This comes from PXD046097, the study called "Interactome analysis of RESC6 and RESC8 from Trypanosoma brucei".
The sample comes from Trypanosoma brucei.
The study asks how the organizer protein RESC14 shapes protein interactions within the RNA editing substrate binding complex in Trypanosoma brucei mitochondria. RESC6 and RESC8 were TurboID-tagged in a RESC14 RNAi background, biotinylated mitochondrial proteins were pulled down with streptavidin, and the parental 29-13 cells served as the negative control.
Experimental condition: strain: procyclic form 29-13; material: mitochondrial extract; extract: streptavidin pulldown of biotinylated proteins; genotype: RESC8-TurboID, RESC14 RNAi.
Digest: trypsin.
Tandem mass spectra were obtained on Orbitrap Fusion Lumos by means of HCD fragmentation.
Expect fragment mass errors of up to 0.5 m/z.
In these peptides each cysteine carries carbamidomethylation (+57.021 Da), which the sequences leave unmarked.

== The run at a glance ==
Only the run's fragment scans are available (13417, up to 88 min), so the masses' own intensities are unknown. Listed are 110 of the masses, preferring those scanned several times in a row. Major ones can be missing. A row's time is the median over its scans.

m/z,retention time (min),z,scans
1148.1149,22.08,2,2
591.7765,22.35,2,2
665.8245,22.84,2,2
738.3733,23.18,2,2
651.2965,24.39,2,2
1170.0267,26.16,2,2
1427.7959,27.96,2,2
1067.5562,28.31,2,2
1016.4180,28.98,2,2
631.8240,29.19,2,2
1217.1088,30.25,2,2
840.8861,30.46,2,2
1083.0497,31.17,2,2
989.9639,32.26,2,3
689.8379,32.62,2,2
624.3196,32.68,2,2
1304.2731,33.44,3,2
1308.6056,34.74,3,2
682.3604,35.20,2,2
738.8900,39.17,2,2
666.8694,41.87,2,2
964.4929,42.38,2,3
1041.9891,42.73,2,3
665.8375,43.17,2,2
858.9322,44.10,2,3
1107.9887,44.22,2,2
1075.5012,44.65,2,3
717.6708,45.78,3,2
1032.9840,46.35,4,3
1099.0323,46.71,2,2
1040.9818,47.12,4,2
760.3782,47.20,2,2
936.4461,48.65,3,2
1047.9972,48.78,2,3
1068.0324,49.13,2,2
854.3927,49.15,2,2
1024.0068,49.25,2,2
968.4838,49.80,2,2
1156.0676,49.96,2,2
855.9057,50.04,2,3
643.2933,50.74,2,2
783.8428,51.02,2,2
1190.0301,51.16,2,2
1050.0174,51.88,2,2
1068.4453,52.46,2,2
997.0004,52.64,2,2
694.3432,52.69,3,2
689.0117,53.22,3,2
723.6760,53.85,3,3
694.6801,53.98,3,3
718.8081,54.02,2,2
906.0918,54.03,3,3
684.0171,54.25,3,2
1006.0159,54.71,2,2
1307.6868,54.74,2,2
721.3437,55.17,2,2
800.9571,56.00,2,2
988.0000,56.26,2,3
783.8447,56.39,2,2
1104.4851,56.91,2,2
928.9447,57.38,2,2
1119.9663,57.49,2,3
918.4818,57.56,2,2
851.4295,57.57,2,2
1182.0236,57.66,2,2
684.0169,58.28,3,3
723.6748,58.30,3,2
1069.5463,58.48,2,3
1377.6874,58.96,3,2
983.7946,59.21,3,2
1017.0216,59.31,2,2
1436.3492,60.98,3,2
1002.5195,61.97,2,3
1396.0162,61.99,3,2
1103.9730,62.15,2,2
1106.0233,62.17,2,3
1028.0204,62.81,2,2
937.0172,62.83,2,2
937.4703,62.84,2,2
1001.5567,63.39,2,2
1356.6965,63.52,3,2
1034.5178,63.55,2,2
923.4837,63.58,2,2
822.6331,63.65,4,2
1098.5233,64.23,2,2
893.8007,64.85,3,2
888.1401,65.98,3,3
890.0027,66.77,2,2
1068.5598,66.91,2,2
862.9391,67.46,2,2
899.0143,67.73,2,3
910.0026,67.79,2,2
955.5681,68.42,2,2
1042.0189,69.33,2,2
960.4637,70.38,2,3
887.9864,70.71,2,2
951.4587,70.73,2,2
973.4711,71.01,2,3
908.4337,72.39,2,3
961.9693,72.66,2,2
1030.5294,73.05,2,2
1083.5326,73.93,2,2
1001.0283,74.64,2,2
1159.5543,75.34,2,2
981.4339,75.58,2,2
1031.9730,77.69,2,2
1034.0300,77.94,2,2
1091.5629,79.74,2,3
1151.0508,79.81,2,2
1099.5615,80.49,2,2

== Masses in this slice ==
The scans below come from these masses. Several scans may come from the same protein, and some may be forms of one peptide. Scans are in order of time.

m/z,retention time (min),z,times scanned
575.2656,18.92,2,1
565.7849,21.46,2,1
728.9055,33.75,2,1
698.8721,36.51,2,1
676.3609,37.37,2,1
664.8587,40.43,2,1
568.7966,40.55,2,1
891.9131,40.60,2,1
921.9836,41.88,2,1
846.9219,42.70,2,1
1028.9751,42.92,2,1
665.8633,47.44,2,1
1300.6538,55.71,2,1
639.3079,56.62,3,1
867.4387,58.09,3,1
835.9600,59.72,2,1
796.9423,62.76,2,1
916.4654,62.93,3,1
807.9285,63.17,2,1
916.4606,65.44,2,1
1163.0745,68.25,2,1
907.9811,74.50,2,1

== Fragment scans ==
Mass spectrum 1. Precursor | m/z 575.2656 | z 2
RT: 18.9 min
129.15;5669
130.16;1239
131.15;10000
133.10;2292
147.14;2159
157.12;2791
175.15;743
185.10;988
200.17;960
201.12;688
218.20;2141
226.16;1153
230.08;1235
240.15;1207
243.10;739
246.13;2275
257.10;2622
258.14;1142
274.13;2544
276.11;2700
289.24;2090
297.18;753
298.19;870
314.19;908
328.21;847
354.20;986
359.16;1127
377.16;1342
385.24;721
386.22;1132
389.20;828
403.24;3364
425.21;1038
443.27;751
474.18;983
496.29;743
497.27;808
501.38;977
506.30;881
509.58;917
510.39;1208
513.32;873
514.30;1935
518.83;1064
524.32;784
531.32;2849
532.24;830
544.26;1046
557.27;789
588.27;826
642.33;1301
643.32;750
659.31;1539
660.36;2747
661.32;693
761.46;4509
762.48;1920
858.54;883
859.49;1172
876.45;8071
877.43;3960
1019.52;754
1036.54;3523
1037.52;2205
Ions assigned: y1-H2O 129.15, y1 147.14, y2-H2O 200.17, y2 218.20, a2 246.13, b2 274.13, y3 289.24, y4-H2O 385.24, y4-NH3 386.22, b3 389.20, y4 403.24, y5-NH3 514.30, y9^2+ 518.83, y5 531.32, y5 M+1 532.24, y6-H2O 642.33, y6 660.36, y6 M+1 661.32, y7 761.46, y7 M+1 762.48, y8 876.45, y8 M+1 877.43, y9-NH3 1019.52, y9 1036.54, y9 M+1 1037.52
Candidate peptides:
1. LCDTEQNAAK, probability 0.99
From: Prokaryotic-type class I peptide chain release factors domain-containing protein (Tb10.70.7440, Q38CG3)

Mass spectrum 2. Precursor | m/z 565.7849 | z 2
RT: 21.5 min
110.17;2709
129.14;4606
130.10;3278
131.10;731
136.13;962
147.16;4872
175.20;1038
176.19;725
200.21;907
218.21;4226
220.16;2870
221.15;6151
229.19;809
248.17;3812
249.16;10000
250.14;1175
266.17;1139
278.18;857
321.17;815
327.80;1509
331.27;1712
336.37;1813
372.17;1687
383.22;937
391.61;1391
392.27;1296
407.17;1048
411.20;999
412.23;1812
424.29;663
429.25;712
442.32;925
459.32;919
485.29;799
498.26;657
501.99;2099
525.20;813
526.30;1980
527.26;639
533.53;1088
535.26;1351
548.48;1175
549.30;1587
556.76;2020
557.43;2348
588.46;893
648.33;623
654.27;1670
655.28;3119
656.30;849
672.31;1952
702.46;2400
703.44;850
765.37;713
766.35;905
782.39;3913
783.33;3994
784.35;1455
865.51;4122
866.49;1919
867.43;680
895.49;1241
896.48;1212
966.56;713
Ions assigned: immonium H 110.17, y1-H2O 129.14, immonium Y 136.13, y1 147.16, y2-H2O 200.21, y2 218.21, b2-H2O 248.17, b2-NH3 249.16, b2 266.17, y3 331.27, b3-H2O 411.20, b3-NH3 412.23, y7-H2O^2+ 424.29, b3 429.25, y4-NH3 442.32, y4 459.32, y8^2+ 501.99, b4-H2O 525.20, b4-NH3 526.30, b4-NH3 M+1 527.26, precursor-H2O^2+ 556.76, y5 588.46, b5-H2O 654.27, b5-NH3 655.28, b5-NH3 M+1 656.30, b5 672.31, y6 702.46, y6 M+1 703.44, b6-H2O 782.39, b6-NH3 783.33, b6-NH3 M+1 784.35, y7 865.51, y7 M+1 866.49, b7-H2O 895.49, b8-H2O 966.56
Candidate peptides:
1. QHYNEQLAK, probability 0.99
From: Prokaryotic-type class I peptide chain release factors domain-containing protein (Tb10.70.7440, Q38CG3)

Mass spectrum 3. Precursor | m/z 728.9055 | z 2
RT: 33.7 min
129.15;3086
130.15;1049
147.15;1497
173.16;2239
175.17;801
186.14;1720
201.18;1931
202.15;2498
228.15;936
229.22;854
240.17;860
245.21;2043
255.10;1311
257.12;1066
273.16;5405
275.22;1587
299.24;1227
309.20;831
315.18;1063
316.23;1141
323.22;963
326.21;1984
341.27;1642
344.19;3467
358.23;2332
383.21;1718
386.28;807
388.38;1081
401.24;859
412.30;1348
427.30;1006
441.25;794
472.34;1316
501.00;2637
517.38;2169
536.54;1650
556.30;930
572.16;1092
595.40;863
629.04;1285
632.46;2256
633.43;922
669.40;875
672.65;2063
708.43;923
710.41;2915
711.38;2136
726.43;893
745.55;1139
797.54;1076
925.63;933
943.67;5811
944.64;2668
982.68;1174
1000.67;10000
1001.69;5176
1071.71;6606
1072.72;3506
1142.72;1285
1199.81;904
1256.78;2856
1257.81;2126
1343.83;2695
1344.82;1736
Ions assigned: y1-H2O 129.15, y1 147.15, a2 173.16, b2 201.18, b3-H2O 240.17, y2 275.22, b4 315.18, a5 358.23, b5 386.28, y3 388.38, y8^2+ 472.34, y9^2+ 501.00, y4 517.38, y10^2+ 536.54, y11^2+ 572.16, y13^2+ 629.04, y5 632.46, y5 M+1 633.43, y14^2+ 672.65, y6 745.55, a10 797.54, y8-H2O 925.63, y8 943.67, y8 M+1 944.64, y9-H2O 982.68, y9 1000.67, y9 M+1 1001.69, y10 1071.71, y10 M+1 1072.72, y11 1142.72, y12 1199.81, y13 1256.78, y13 M+1 1257.81, y14 1343.83, y14 M+1 1344.82
Candidate peptides:
1. ISGGAAGPTIDELKK, probability 0.99
From: Prokaryotic-type class I peptide chain release factors domain-containing protein (Tb10.70.7440, Q38CG3)

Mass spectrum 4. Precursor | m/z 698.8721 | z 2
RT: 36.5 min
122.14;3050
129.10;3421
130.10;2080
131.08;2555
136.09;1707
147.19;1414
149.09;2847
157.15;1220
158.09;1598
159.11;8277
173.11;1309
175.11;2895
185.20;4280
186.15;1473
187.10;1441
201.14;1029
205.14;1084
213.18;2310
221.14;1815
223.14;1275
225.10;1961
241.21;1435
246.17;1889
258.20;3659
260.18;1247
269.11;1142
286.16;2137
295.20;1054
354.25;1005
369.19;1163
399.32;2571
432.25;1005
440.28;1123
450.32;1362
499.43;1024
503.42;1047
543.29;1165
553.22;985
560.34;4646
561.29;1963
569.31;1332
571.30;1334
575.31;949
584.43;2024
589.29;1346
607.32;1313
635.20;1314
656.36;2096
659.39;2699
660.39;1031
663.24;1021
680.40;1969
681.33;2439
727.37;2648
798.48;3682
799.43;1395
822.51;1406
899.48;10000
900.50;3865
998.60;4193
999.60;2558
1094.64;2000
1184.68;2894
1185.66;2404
Ions assigned: y1-H2O 157.15, y1-NH3 158.09, immonium W 159.11, y1 175.11, a2 185.20, b2 213.18, y2-H2O 286.16, b3 399.32, y3 432.25, y8^2+ 450.32, y4 569.31, y5 656.36, y6 727.37, y7 798.48, y7 M+1 799.43, y8 899.48, y8 M+1 900.50, y9 998.60, y9 M+1 999.60, y10 1184.68, y10 M+1 1185.66
Candidate peptides:
1. IVWVTAASHQER, probability 0.99
From: Superoxide dismutase, putative (Tb06.4F7.290, Q586A1)

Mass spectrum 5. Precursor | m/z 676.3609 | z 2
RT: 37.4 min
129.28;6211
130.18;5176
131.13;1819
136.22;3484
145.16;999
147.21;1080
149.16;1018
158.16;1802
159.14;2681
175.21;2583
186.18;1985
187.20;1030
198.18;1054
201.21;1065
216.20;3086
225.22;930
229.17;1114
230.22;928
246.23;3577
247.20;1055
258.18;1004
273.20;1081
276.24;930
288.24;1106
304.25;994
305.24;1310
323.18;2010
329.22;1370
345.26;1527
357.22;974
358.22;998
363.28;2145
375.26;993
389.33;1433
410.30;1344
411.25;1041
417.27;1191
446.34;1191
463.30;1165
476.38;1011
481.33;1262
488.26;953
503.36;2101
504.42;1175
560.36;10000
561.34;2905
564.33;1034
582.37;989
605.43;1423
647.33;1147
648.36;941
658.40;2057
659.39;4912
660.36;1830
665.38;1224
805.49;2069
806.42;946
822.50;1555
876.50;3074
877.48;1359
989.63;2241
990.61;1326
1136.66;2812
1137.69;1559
Ions assigned: y1-H2O 129.28, y1 147.21, b2-H2O 198.18, b2 216.20, y2-H2O 258.18, y2 276.24, b3-H2O 345.26, b3 363.28, y3 389.33, b4 476.38, y5 605.43, y7 805.49, y7 M+1 806.42, y8 876.50, y8 M+1 877.48, y9 989.63, y9 M+1 990.61, y10 1136.66, y10 M+1 1137.69
Candidate peptides:
1. SKFLAAETDLEK, probability 0.99
From: Prokaryotic-type class I peptide chain release factors domain-containing protein (Tb10.70.7440, Q38CG3)

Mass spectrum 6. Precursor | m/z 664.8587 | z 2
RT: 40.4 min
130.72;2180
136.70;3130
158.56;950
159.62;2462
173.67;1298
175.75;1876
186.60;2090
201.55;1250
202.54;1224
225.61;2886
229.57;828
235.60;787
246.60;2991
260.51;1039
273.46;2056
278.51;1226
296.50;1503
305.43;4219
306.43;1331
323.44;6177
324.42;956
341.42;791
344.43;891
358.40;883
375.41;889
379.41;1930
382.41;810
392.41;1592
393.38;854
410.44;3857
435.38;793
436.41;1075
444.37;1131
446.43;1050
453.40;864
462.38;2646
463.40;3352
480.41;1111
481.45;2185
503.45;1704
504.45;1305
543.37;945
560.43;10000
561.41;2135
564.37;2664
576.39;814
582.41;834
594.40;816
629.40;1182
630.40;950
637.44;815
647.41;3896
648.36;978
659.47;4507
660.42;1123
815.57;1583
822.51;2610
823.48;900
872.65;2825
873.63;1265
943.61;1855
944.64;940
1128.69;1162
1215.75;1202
Relative to scan 3, the neutral mass is about 128.09 Da lighter. Shifted by that mass: that scan's y8 to 815.57 (y7 here), y9 to 872.65 (y8 here), y10 to 943.61 (y9 here), y13 to 1128.69 (y12 here), y14 to 1215.75 (y13 here).
Ions assigned: y9-H2O^2+ 463.40, y7 815.57, y8 872.65, y8 M+1 873.63, y9 943.61, y9 M+1 944.64, y12 1128.69, y13 1215.75
Candidate peptides:
1. ISGGAAGPTIDELK, probability 0.90
From: Prokaryotic-type class I peptide chain release factors domain-containing protein (Tb10.70.7440, Q38CG3)

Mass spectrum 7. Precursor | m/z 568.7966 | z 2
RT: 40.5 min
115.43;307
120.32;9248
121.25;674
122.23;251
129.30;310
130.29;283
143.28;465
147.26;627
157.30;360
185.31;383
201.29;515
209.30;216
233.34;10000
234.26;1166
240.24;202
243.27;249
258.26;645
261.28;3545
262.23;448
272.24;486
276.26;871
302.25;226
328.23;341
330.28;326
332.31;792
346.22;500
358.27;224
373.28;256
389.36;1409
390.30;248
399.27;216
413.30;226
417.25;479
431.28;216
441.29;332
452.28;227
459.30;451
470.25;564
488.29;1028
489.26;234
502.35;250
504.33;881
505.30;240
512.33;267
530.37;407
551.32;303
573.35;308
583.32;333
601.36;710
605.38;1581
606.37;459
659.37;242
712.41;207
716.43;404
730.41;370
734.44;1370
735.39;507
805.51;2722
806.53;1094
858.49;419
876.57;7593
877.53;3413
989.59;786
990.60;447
Against scan 5, the neutral mass is about 215.13 Da lighter. Shared peaks include that scan's y1, y2, y3, y5, y7, y8 and y9. Moved by the same mass: scan 5's b4 to 261.28 (b2 here).
Ions assigned: y1-H2O 129.30, y1 147.26, a2 233.34, b2-H2O 243.27, y2-H2O 258.26, b2 261.28, y2 276.26, b3 332.31, y3 389.36, y3 M+1 390.30, y4 504.33, y4 M+1 505.30, y5 605.38, y5 M+1 606.37, y6-H2O 716.43, b7-H2O 730.41, y6 734.44, y6 M+1 735.39, y7 805.51, y7 M+1 806.53, y8-H2O 858.49, y8 876.57, y8 M+1 877.53, y9 989.59, b9 990.60
Candidate peptides:
1. FLAAETDLEK, probability 0.99
From: Prokaryotic-type class I peptide chain release factors domain-containing protein (Tb10.70.7440, Q38CG3)

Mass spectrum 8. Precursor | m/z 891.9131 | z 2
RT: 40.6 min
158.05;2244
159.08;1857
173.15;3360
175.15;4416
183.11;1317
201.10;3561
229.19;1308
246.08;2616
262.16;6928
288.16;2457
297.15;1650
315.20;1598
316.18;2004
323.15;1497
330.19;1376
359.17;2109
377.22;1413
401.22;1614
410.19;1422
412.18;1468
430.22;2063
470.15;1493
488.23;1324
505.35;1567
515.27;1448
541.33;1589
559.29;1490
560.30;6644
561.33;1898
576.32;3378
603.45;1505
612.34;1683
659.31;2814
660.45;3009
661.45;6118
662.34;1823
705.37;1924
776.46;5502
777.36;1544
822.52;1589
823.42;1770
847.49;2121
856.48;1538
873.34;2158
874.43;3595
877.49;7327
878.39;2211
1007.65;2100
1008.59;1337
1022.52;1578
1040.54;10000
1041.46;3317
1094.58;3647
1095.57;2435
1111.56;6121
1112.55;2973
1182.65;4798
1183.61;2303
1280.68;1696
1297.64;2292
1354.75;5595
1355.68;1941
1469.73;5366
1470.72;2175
Ions assigned: a2 173.15, y1 175.15, b2-H2O 183.11, b2 201.10, y2 262.16, y3-H2O 359.17, y3 377.22, a4 401.22, y4-NH3 488.23, y4 505.35, y5-NH3 559.29, y5 576.32, y6 705.37, y7 776.46, y7 M+1 777.36, y8 877.49, y8 M+1 878.39, b10 1007.65, b10 M+1 1008.59, y9-H2O 1022.52, y9 1040.54, y9 M+1 1041.46, y10-NH3 1094.58, y10-NH3 M+1 1095.57, y10 1111.56, y10 M+1 1112.55, y11 1182.65, y11 M+1 1183.61, y12 1297.64, y13 1354.75, y13 M+1 1355.68, y14 1469.73, y14 M+1 1470.72
Candidate peptides:
1. LSIDGDAAYTAEAQDSR, probability 0.99
From: Prokaryotic-type class I peptide chain release factors domain-containing protein (Tb10.70.7440, Q38CG3)

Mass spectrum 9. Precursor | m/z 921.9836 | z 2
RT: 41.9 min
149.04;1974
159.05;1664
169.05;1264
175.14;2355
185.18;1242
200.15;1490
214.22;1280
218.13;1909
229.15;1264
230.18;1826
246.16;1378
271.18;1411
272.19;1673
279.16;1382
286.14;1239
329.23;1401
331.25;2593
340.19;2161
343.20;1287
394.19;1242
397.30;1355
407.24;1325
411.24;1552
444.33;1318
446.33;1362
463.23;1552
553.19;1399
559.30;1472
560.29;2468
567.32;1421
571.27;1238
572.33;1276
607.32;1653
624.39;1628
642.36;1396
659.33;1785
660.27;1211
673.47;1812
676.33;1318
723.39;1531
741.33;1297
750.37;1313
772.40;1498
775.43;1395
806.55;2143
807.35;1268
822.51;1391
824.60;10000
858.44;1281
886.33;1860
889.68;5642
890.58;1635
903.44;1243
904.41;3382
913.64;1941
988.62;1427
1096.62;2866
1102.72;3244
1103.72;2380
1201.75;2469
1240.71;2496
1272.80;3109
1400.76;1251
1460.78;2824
Ions assigned: b2 175.14, y2-H2O 200.15, b3-H2O 214.22, y2 218.13, b4 329.23, y3 331.25, y4 444.33, b7 571.27, y5 572.33, b8-H2O 624.39, b8 642.36, y6 673.47, b9-H2O 723.39, b9 741.33, y16^2+ 806.55, y8 889.68, y8 M+1 890.58, y9 988.62, y10 1102.72, y10 M+1 1103.72, y11 1201.75, y12 1272.80, y13 1400.76
Candidate peptides:
1. SSGPGGQAVNVSETQIIAK, probability 0.99
From: Prokaryotic-type class I peptide chain release factors domain-containing protein (Tb10.70.7440, Q38CG3)

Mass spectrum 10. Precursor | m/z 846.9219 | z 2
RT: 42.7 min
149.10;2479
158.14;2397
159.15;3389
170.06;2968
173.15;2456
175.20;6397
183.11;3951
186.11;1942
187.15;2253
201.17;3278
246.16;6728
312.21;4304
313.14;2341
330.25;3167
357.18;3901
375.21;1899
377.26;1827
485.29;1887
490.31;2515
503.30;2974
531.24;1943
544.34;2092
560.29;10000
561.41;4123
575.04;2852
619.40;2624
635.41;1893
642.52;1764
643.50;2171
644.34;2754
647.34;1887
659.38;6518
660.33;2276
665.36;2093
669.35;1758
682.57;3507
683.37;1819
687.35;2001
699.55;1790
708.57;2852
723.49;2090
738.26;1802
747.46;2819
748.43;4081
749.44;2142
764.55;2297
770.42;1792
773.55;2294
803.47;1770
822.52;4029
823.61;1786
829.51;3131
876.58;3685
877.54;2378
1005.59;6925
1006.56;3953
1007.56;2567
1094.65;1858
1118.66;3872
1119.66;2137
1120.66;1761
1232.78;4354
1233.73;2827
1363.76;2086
Ions assigned: y1-NH3 158.14, a2 173.15, y1 175.20, b2-H2O 183.11, b2 201.17, b3-H2O 312.21, b3 330.25, y3 377.26, y4 490.31, y8^2+ 503.30, y9^2+ 560.29, y5 619.40, y11^2+ 682.57, y6 748.43, y6 M+1 749.44, y7 876.58, y7 M+1 877.54, y8 1005.59, y8 M+1 1006.56, y9 1118.66, y9 M+1 1119.66, y10 1232.78, y10 M+1 1233.73, y11 1363.76
Candidate peptides:
1. VTEMNIEKEELAMR, probability 0.99
From: Mitochondrial intermediate peptidase, putative (Tb10.6k15.0490, Q389Z4)

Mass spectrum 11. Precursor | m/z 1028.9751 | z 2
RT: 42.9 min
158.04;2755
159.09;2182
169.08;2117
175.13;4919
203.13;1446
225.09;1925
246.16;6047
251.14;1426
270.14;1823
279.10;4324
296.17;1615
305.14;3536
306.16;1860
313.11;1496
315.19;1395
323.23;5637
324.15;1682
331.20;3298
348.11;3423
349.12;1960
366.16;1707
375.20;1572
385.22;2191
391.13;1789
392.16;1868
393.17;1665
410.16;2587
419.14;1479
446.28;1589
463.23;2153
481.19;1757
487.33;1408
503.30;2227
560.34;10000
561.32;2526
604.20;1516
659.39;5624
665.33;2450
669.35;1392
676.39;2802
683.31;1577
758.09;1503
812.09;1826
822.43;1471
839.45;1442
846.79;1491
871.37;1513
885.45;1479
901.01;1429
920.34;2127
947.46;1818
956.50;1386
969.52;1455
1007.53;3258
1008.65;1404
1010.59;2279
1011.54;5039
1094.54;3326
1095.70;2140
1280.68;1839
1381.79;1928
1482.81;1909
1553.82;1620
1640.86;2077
Ions assigned: no assignments
Candidate peptides: no reliable match

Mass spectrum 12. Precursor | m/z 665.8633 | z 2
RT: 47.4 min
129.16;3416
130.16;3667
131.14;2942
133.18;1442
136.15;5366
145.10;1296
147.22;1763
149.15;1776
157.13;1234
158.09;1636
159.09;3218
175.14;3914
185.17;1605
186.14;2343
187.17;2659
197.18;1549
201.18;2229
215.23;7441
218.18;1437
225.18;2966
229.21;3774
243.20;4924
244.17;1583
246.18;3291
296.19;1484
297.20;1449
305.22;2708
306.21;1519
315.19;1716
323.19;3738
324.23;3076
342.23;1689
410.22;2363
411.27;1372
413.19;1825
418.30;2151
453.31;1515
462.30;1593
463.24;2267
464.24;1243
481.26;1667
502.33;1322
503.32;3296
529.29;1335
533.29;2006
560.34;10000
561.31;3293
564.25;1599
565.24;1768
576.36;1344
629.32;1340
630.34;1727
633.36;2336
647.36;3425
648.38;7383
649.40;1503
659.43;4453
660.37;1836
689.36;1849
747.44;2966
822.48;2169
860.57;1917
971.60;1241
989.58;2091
Ions assigned: y1-H2O 129.16, y1 147.22, y2-NH3 201.18, a2 215.23, y2 218.18, b2-H2O 225.18, b2 243.20, b3 342.23, y4 418.30, b4-H2O 453.31, y5 533.29, y6-H2O 630.34, y6 648.38, y6 M+1 649.40, y7 747.44, y8 860.57, y9-H2O 971.60, y9 989.58
Candidate peptides:
1. EIVELVN[Deamidated]DTVAK, probability 0.98
From: Prokaryotic-type class I peptide chain release factors domain-containing protein (Tb10.70.7440, Q38CG3)

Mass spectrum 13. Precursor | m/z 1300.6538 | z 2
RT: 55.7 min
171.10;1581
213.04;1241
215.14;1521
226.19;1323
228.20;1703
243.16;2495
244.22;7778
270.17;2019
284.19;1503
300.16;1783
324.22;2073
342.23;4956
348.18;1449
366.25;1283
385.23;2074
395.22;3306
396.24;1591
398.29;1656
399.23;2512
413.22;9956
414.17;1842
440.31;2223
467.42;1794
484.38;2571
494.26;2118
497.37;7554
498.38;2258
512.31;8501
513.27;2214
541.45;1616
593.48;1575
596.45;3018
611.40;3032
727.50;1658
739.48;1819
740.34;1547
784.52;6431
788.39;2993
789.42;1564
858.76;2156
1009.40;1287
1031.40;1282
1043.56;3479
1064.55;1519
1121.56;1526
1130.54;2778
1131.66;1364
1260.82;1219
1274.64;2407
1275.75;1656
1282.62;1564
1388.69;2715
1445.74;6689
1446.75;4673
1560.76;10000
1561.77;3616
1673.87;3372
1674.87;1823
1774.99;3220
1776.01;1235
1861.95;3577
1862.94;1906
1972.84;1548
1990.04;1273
Ions assigned: a2 215.14, y2-H2O 226.19, b2 243.16, y2 244.22, b3-H2O 324.22, b3 342.23, a4 385.23, b4-H2O 395.22, b4 413.22, b4 M+1 414.17, y4 440.31, a5 484.38, b5-H2O 494.26, y5 497.37, y5 M+1 498.38, b5 512.31, b5 M+1 513.27, b6-H2O 593.48, y6 596.45, b6 611.40, y7 727.50, b7 739.48, y8 784.52, y11 1043.56, y12 1130.54, y12 M+1 1131.66, y14 1274.64, y14 M+1 1275.75, y15 1388.69, y16 1445.74, y16 M+1 1446.75, y17 1560.76, y17 M+1 1561.77, y18 1673.87, y18 M+1 1674.87, y19 1774.99, y19 M+1 1776.01, y20 1861.95, y20 M+1 1862.94, y21-NH3 1972.84, y21 1990.04
Candidate peptides:
1. ELVAVVQSTLN[Deamidated]GNGSSGSDGMVGPVPK, probability 0.80
2. ELVAVVQSTLNGN[Deamidated]GSSGSDGMVGPVPK, probability 0.15
Positional isomers that this scan does not fully resolve.
From: Prokaryotic-type class I peptide chain release factors domain-containing protein (Tb10.70.7440, Q38CG3)

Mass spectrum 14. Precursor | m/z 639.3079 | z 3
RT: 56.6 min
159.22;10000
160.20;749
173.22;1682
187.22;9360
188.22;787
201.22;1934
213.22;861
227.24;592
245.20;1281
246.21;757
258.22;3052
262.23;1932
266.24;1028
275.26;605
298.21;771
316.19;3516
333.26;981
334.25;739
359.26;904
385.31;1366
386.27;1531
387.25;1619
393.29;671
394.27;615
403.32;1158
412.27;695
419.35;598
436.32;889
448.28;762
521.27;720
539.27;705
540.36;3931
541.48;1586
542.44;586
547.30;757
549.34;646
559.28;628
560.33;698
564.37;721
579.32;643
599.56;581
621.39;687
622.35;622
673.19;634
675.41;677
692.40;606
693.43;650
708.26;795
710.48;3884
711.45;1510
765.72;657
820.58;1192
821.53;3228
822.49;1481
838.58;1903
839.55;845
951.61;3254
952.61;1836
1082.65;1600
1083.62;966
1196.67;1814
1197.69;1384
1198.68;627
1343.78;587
Ions assigned: a2 159.22, b2 187.22, b3 258.22, y2 275.26, a4 359.26, y3-H2O 385.31, y3-NH3 386.27, b4 387.25, y3 403.32, y4 540.36, y4 M+1 541.48, y6-NH3 693.43, y6 710.48, y6 M+1 711.45, y13^2+ 765.72, y7-H2O 820.58, b15^2+ 821.53, y7 838.58, y7 M+1 839.55, y8 951.61, y8 M+1 952.61, y9 1082.65, y9 M+1 1083.62, y10 1196.67, y10 M+1 1197.69, y11 1343.78
Candidate peptides:
1. DAAEDAFNMLQGIHQQK, probability 0.99
From: Prokaryotic-type class I peptide chain release factors domain-containing protein (Tb10.70.7440, Q38CG3)

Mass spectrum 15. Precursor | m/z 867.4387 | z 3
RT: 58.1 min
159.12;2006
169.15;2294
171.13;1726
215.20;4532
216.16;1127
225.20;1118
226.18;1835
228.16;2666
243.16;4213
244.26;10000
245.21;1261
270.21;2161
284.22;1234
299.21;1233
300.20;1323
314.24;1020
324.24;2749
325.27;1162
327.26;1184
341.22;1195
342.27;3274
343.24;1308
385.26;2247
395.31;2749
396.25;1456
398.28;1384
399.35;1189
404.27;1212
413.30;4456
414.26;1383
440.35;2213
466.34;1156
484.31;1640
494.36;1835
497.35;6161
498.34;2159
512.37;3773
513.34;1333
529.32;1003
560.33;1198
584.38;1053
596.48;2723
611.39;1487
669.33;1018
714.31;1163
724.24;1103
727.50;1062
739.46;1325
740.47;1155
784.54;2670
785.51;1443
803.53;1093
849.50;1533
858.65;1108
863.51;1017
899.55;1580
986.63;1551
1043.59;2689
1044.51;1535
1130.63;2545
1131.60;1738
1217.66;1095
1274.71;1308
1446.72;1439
Ions assigned: a2 215.20, b2-H2O 225.20, y2-H2O or b2-NH3 226.18, b2 243.16, y2 244.26, a3 314.24, b3-H2O 324.24, b3 342.27, b4-H2O 395.31, b4 413.30, b4 M+1 414.26, y4 440.35, b5-H2O 494.36, y5 497.35, y5 M+1 498.34, b5 512.37, b5 M+1 513.34, y6 596.48, b6 611.39, y7 727.50, b7 739.46, y8 784.54, y8 M+1 785.51, y9 899.55, y10 986.63, y11 1043.59, y11 M+1 1044.51, y12 1130.63, y12 M+1 1131.60, y13 1217.66, y14 1274.71, y16 1446.72
Candidate peptides:
1. ELVAVVQSTLNGN[Deamidated]GSSGSDGMVGPVPK, probability 0.55
2. ELVAVVQSTLN[Deamidated]GNGSSGSDGMVGPVPK, probability 0.25
3. ELVAVVQSTLNGNGSSGSDGMVGPVPK picked at isotope +1, probability 0.05
The extra dalton could be deamidation or an isotope peak.
From: Prokaryotic-type class I peptide chain release factors domain-containing protein (Tb10.70.7440, Q38CG3)

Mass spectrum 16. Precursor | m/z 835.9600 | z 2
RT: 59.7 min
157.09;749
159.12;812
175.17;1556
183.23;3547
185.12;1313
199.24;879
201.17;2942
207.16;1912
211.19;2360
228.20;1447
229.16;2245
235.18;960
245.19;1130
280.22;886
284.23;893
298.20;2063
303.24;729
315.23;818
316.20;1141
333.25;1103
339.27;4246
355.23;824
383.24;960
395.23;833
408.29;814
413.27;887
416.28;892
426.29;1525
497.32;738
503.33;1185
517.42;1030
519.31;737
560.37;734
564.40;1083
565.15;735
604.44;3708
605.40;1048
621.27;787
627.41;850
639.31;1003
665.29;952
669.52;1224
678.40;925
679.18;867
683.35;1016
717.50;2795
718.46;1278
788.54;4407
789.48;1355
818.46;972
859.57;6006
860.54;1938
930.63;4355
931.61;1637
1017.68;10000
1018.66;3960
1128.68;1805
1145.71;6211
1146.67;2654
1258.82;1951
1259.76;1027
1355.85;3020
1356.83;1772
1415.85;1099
Ions assigned: y1-H2O 157.09, y1 175.17, a2 201.17, b2-H2O 211.19, b2 229.16, b3-H2O 298.20, y2 303.24, b3 316.20, b4-H2O 395.23, b4 413.27, y3 416.28, y4 517.42, y5 604.44, y5 M+1 605.40, y13^2+ 678.40, y6 717.50, y6 M+1 718.46, y7 788.54, y7 M+1 789.48, y8 859.57, y8 M+1 860.54, y9 930.63, y9 M+1 931.61, y10 1017.68, y10 M+1 1018.66, y11-NH3 1128.68, y11 1145.71, y11 M+1 1146.67, y12 1258.82, y12 M+1 1259.76, y13 1355.85, y13 M+1 1356.83
Candidate peptides:
1. DLSPLQSAAALSTLQR, probability 0.99
From: DUF4460 domain-containing protein (Tb09.160.1280, Q38FQ8)

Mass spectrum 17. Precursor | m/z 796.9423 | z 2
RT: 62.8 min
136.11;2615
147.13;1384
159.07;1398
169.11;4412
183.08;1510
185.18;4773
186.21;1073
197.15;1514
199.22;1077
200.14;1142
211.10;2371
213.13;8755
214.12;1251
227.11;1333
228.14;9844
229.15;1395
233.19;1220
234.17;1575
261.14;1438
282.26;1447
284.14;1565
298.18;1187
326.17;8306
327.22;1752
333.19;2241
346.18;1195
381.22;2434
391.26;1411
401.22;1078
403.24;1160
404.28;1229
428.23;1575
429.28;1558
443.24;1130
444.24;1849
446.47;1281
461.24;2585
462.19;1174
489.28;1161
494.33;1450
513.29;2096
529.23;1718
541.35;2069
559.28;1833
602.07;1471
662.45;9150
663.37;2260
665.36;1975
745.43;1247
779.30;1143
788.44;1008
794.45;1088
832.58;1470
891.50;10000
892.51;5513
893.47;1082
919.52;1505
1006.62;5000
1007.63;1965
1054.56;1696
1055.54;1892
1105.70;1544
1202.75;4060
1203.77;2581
Ions assigned: immonium Y 136.11, y1 147.13, a2 200.14, b2-NH3 211.10, b2 228.14, y2 234.17, y3 381.22, b3 391.26, y4 494.33, a5 559.28, y12^2+ 602.07, y6 662.45, y6 M+1 663.37, y8 832.58, y9 919.52, y10 1006.62, y10 M+1 1007.63, y11 1105.70, y12 1202.75, y12 M+1 1203.77
Candidate peptides:
1. LNYPVSSGIPALFSK, probability 0.99
From: Superoxide dismutase, putative (Tb06.4F7.290, Q586A1)

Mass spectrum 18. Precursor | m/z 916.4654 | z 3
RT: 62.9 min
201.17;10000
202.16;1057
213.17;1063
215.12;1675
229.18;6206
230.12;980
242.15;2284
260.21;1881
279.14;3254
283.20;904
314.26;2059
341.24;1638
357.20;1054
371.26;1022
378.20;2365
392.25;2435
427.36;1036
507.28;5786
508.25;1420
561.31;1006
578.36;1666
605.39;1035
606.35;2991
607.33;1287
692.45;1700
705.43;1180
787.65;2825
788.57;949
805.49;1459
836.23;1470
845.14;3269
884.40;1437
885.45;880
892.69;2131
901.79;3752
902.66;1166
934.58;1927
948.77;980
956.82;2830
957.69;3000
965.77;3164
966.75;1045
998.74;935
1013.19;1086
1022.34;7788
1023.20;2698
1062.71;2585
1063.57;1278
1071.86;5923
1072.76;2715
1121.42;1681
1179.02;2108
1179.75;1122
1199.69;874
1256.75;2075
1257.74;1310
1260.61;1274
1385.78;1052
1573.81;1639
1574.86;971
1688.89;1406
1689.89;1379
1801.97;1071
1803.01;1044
Ions assigned: a2 201.17, b2 229.18, y2 260.21, y3-H2O 371.26, b3 392.25, b4 507.28, b4 M+1 508.25, a5 578.36, y5 605.39, b5 606.35, b5 M+1 607.33, y6 692.45, b6 705.43, y14^2+ 787.65, y7 805.49, y15^2+ 845.14, y16-H2O^2+ 892.69, y16^2+ 901.79, y8 934.58, y17^2+ 965.77, y18-H2O^2+ 1013.19, y18^2+ 1022.34, y9 1062.71, y9 M+1 1063.57, y19^2+ 1071.86, y20^2+ 1121.42, y21^2+ 1179.02, y10 1199.69, y11 1256.75, y11 M+1 1257.74, y22^2+ 1260.61, y12 1385.78, y14 1573.81, y14 M+1 1574.86, y15 1688.89, y15 M+1 1689.89, y16 1801.97, y16 M+1 1803.01
Candidate peptides:
1. DLYDVVLQLDSTEGHKELSSEEIK, probability 0.99
From: Mitochondrial intermediate peptidase, putative (Tb10.6k15.0490, Q389Z4)

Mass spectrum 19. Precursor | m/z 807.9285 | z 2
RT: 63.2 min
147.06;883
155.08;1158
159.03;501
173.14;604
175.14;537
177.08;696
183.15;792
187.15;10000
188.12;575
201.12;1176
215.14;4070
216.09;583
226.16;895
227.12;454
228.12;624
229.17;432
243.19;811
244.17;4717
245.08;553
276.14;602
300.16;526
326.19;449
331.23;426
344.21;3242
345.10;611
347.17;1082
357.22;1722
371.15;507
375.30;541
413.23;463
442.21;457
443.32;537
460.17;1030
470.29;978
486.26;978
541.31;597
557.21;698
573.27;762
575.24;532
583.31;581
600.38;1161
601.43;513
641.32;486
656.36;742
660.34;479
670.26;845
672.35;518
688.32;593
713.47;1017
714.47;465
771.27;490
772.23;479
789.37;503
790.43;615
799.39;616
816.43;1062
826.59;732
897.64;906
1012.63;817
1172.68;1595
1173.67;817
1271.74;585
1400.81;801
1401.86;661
Ions assigned: y1 147.06, a2 187.15, b2 215.14, y2-H2O 226.16, y2 244.17, b3-H2O 326.19, b3 344.21, y3 357.22, b4 443.32, y4 486.26, a5 575.24, y5-NH3 583.31, y5 600.38, y5 M+1 601.43, y6 713.47, y6 M+1 714.47, b7-H2O 771.27, b7 789.37, y7 826.59, y8 897.64, y9 1012.63, y10 1172.68, y10 M+1 1173.67, y11 1271.74, y12 1400.81, y12 M+1 1401.86
Candidate peptides:
1. TIEVCDALLNEIPK, probability 0.99
From: Mitochondrial intermediate peptidase, putative (Tb10.6k15.0490, Q389Z4)

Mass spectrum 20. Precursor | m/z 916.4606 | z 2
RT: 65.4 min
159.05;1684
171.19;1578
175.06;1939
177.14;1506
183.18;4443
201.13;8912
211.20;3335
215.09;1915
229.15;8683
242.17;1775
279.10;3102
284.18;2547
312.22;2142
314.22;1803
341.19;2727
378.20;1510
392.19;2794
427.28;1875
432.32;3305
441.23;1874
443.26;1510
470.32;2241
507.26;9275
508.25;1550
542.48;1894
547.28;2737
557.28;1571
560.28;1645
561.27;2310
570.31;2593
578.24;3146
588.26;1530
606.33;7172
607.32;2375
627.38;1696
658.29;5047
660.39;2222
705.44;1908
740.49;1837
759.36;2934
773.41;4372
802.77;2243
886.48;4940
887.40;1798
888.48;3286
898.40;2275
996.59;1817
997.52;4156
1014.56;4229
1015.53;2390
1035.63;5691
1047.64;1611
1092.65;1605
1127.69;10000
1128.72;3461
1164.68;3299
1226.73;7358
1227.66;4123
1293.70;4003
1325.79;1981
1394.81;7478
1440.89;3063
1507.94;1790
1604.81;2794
Compared with scan 18, the neutral mass is about 915.47 Da lighter. Recurring here: scan 18's b2, b3, b4, b5 and b6. Moved by the same mass: scan 18's y10 to 284.18 (y2 here), y11 to 341.19 (y3 here), y12 to 470.32 (y4 here), y14 to 658.29 (y6 here), y15 to 773.41 (y7 here).
Ions assigned: a2 201.13, b2-H2O 211.20, b2 229.15, y2 284.18, y3 341.19, b3 392.19, y4 470.32, b4 507.26, b4 M+1 508.25, b5-H2O 588.26, b5 606.33, b5 M+1 607.32, y6 658.29, b6 705.44, y7 773.41, y14^2+ 802.77, y8 886.48, y8 M+1 887.40, y9-H2O 996.59, y9-NH3 997.52, y9 1014.56, y9 M+1 1015.53, y10 1127.69, y10 M+1 1128.72, y11 1226.73, y11 M+1 1227.66, y12 1325.79, y13 1440.89
Candidate peptides:
1. DLYDVVLQLDSTEGHK, probability 0.99
From: Mitochondrial intermediate peptidase, putative (Tb10.6k15.0490, Q389Z4)

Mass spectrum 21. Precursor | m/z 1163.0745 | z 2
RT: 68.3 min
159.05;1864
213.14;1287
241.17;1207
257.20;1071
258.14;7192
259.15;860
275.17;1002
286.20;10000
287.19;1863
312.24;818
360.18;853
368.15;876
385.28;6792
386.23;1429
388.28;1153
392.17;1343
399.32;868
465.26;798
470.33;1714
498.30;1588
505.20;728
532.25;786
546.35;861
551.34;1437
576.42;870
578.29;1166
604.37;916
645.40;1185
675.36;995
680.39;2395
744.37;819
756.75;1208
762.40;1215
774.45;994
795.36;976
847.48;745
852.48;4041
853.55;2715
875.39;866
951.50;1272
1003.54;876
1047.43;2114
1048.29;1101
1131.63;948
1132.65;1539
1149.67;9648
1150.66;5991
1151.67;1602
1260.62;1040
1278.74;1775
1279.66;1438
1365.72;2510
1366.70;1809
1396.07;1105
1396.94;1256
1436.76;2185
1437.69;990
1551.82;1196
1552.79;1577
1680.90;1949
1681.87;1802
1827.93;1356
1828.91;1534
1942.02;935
Ions assigned: y2-H2O 257.20, a2 258.14, y2 275.17, b2 286.20, b3 385.28, b3 M+1 386.23, y3 388.28, a4 470.33, b4 498.30, y4 551.34, b5 645.40, y5 680.39, b6 774.45, y6 795.36, y7 852.48, y7 M+1 853.55, y8 951.50, b9 1047.43, b9 M+1 1048.29, y10-H2O 1131.63, y10-NH3 1132.65, y10 1149.67, y10 M+1 1150.66, y11-H2O 1260.62, y11 1278.74, y11 M+1 1279.66, y12 1365.72, y12 M+1 1366.70, y13 1436.76, y13 M+1 1437.69, y14 1551.82, y15 1680.90, y15 M+1 1681.87, y16 1827.93, y16 M+1 1828.91
Candidate peptides:
1. WVVLFEDASEPTVGDEYLQK, probability 0.99
From: AMP-dependent synthetase/ligase domain-containing protein (Tb06.4M18.120, Q584V5)

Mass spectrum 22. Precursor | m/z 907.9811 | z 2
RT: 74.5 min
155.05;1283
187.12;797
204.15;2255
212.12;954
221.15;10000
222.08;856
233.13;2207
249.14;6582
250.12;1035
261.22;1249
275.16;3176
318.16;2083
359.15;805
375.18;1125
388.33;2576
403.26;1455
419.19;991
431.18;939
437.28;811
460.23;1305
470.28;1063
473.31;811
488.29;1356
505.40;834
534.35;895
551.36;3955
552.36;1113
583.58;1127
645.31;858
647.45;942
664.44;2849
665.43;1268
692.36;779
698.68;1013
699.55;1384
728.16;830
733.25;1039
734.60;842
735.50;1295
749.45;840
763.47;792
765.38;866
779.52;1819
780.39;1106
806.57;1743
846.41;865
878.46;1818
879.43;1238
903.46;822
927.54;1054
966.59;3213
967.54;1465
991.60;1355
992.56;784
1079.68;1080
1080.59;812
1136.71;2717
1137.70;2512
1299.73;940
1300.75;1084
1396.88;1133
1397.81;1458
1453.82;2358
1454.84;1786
Ions assigned: y2-NH3 187.12, y2 204.15, a2 221.15, b2 249.14, y3 275.16, y4 388.33, b4 419.19, a5 488.29, y5-NH3 534.35, y5 551.36, y5 M+1 552.36, y6-NH3 647.45, y6 664.44, y6 M+1 665.43, y7 735.50, y8 806.57, y9 966.59, y9 M+1 967.54, b9-H2O 991.60, b9-H2O M+1 992.56, y10 1079.68, y11 1136.71, y12 1299.73, y13 1396.88, y14 1453.82, y14 M+1 1454.84
Candidate peptides:
1. TFIGPYGLCAALYLAGK, probability 0.99
From: Prokaryotic-type class I peptide chain release factors domain-containing protein (Tb10.70.7440, Q38CG3)

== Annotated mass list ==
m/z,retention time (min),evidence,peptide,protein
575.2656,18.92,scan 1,LCDTEQNAAK,Prokaryotic-type class I peptide chain release factors domain-containing protein (Q38CG3)
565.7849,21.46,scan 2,QHYNEQLAK,Prokaryotic-type class I peptide chain release factors domain-containing protein (Q38CG3)
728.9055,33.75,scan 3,ISGGAAGPTIDELKK,Prokaryotic-type class I peptide chain release factors domain-containing protein (Q38CG3)
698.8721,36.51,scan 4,IVWVTAASHQER,Tb06.4F7.290
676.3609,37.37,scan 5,SKFLAAETDLEK,Prokaryotic-type class I peptide chain release factors domain-containing protein (Q38CG3)
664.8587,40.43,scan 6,ISGGAAGPTIDELK,Prokaryotic-type class I peptide chain release factors domain-containing protein (Q38CG3)
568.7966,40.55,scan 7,FLAAETDLEK,Prokaryotic-type class I peptide chain release factors domain-containing protein (Q38CG3)
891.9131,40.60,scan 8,LSIDGDAAYTAEAQDSR,Prokaryotic-type class I peptide chain release factors domain-containing protein (Q38CG3)
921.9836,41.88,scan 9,SSGPGGQAVNVSETQIIAK,Prokaryotic-type class I peptide chain release factors domain-containing protein (Q38CG3)
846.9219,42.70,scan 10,VTEMNIEKEELAMR,"Mitochondrial intermediate peptidase, putative (Q389Z4)"
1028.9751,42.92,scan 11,not assigned,-
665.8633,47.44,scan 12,EIVELVN[Deamidated]DTVAK,Prokaryotic-type class I peptide chain release factors domain-containing protein (Q38CG3)
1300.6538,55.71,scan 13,ELVAVVQSTLN[Deamidated]GNGSSGSDGMVGPVPK (site uncertain),Prokaryotic-type class I peptide chain release factors domain-containing protein (Q38CG3)
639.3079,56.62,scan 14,DAAEDAFNMLQGIHQQK,Prokaryotic-type class I peptide chain release factors domain-containing protein (Q38CG3)
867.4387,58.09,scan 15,ELVAVVQSTLNGN[Deamidated]GSSGSDGMVGPVPK (uncertain),Prokaryotic-type class I peptide chain release factors domain-containing protein (Q38CG3)
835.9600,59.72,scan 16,DLSPLQSAAALSTLQR,DUF4460 domain-containing protein (Q38FQ8)
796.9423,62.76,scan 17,LNYPVSSGIPALFSK,Tb06.4F7.290
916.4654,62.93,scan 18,DLYDVVLQLDSTEGHKELSSEEIK,"Mitochondrial intermediate peptidase, putative (Q389Z4)"
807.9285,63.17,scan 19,TIEVCDALLNEIPK,"Mitochondrial intermediate peptidase, putative (Q389Z4)"
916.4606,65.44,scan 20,DLYDVVLQLDSTEGHK,"Mitochondrial intermediate peptidase, putative (Q389Z4)"
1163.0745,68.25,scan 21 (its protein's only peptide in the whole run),WVVLFEDASEPTVGDEYLQK,Tb06.4M18.120 (rests on one peptide)
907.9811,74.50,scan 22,TFIGPYGLCAALYLAGK,Prokaryotic-type class I peptide chain release factors domain-containing protein (Q38CG3)

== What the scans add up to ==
- Scans 1, 2, 3, 5, 6, 7, 8, 9, 12, 13, 14, 15 and 22: 12 peptides of Prokaryotic-type class I peptide chain release factors domain-containing protein (Tb10.70.7440, Q38CG3). These scans cover residues 169-183, 209-220, 335-361, 440-456, 495-530, 549-557 and 567-605 of its 632 residues.
- Scans 4 and 17: 2 peptides of Superoxide dismutase, putative (Tb06.4F7.290, Q586A1). These scans cover residues 60-74 and 173-184 of its 263 residues.
- Scans 10, 18, 19 and 20: 4 peptides of Mitochondrial intermediate peptidase, putative (Tb10.6k15.0490, Q389Z4). These scans cover residues 72-85, 145-168 and 192-205 of its 675 residues.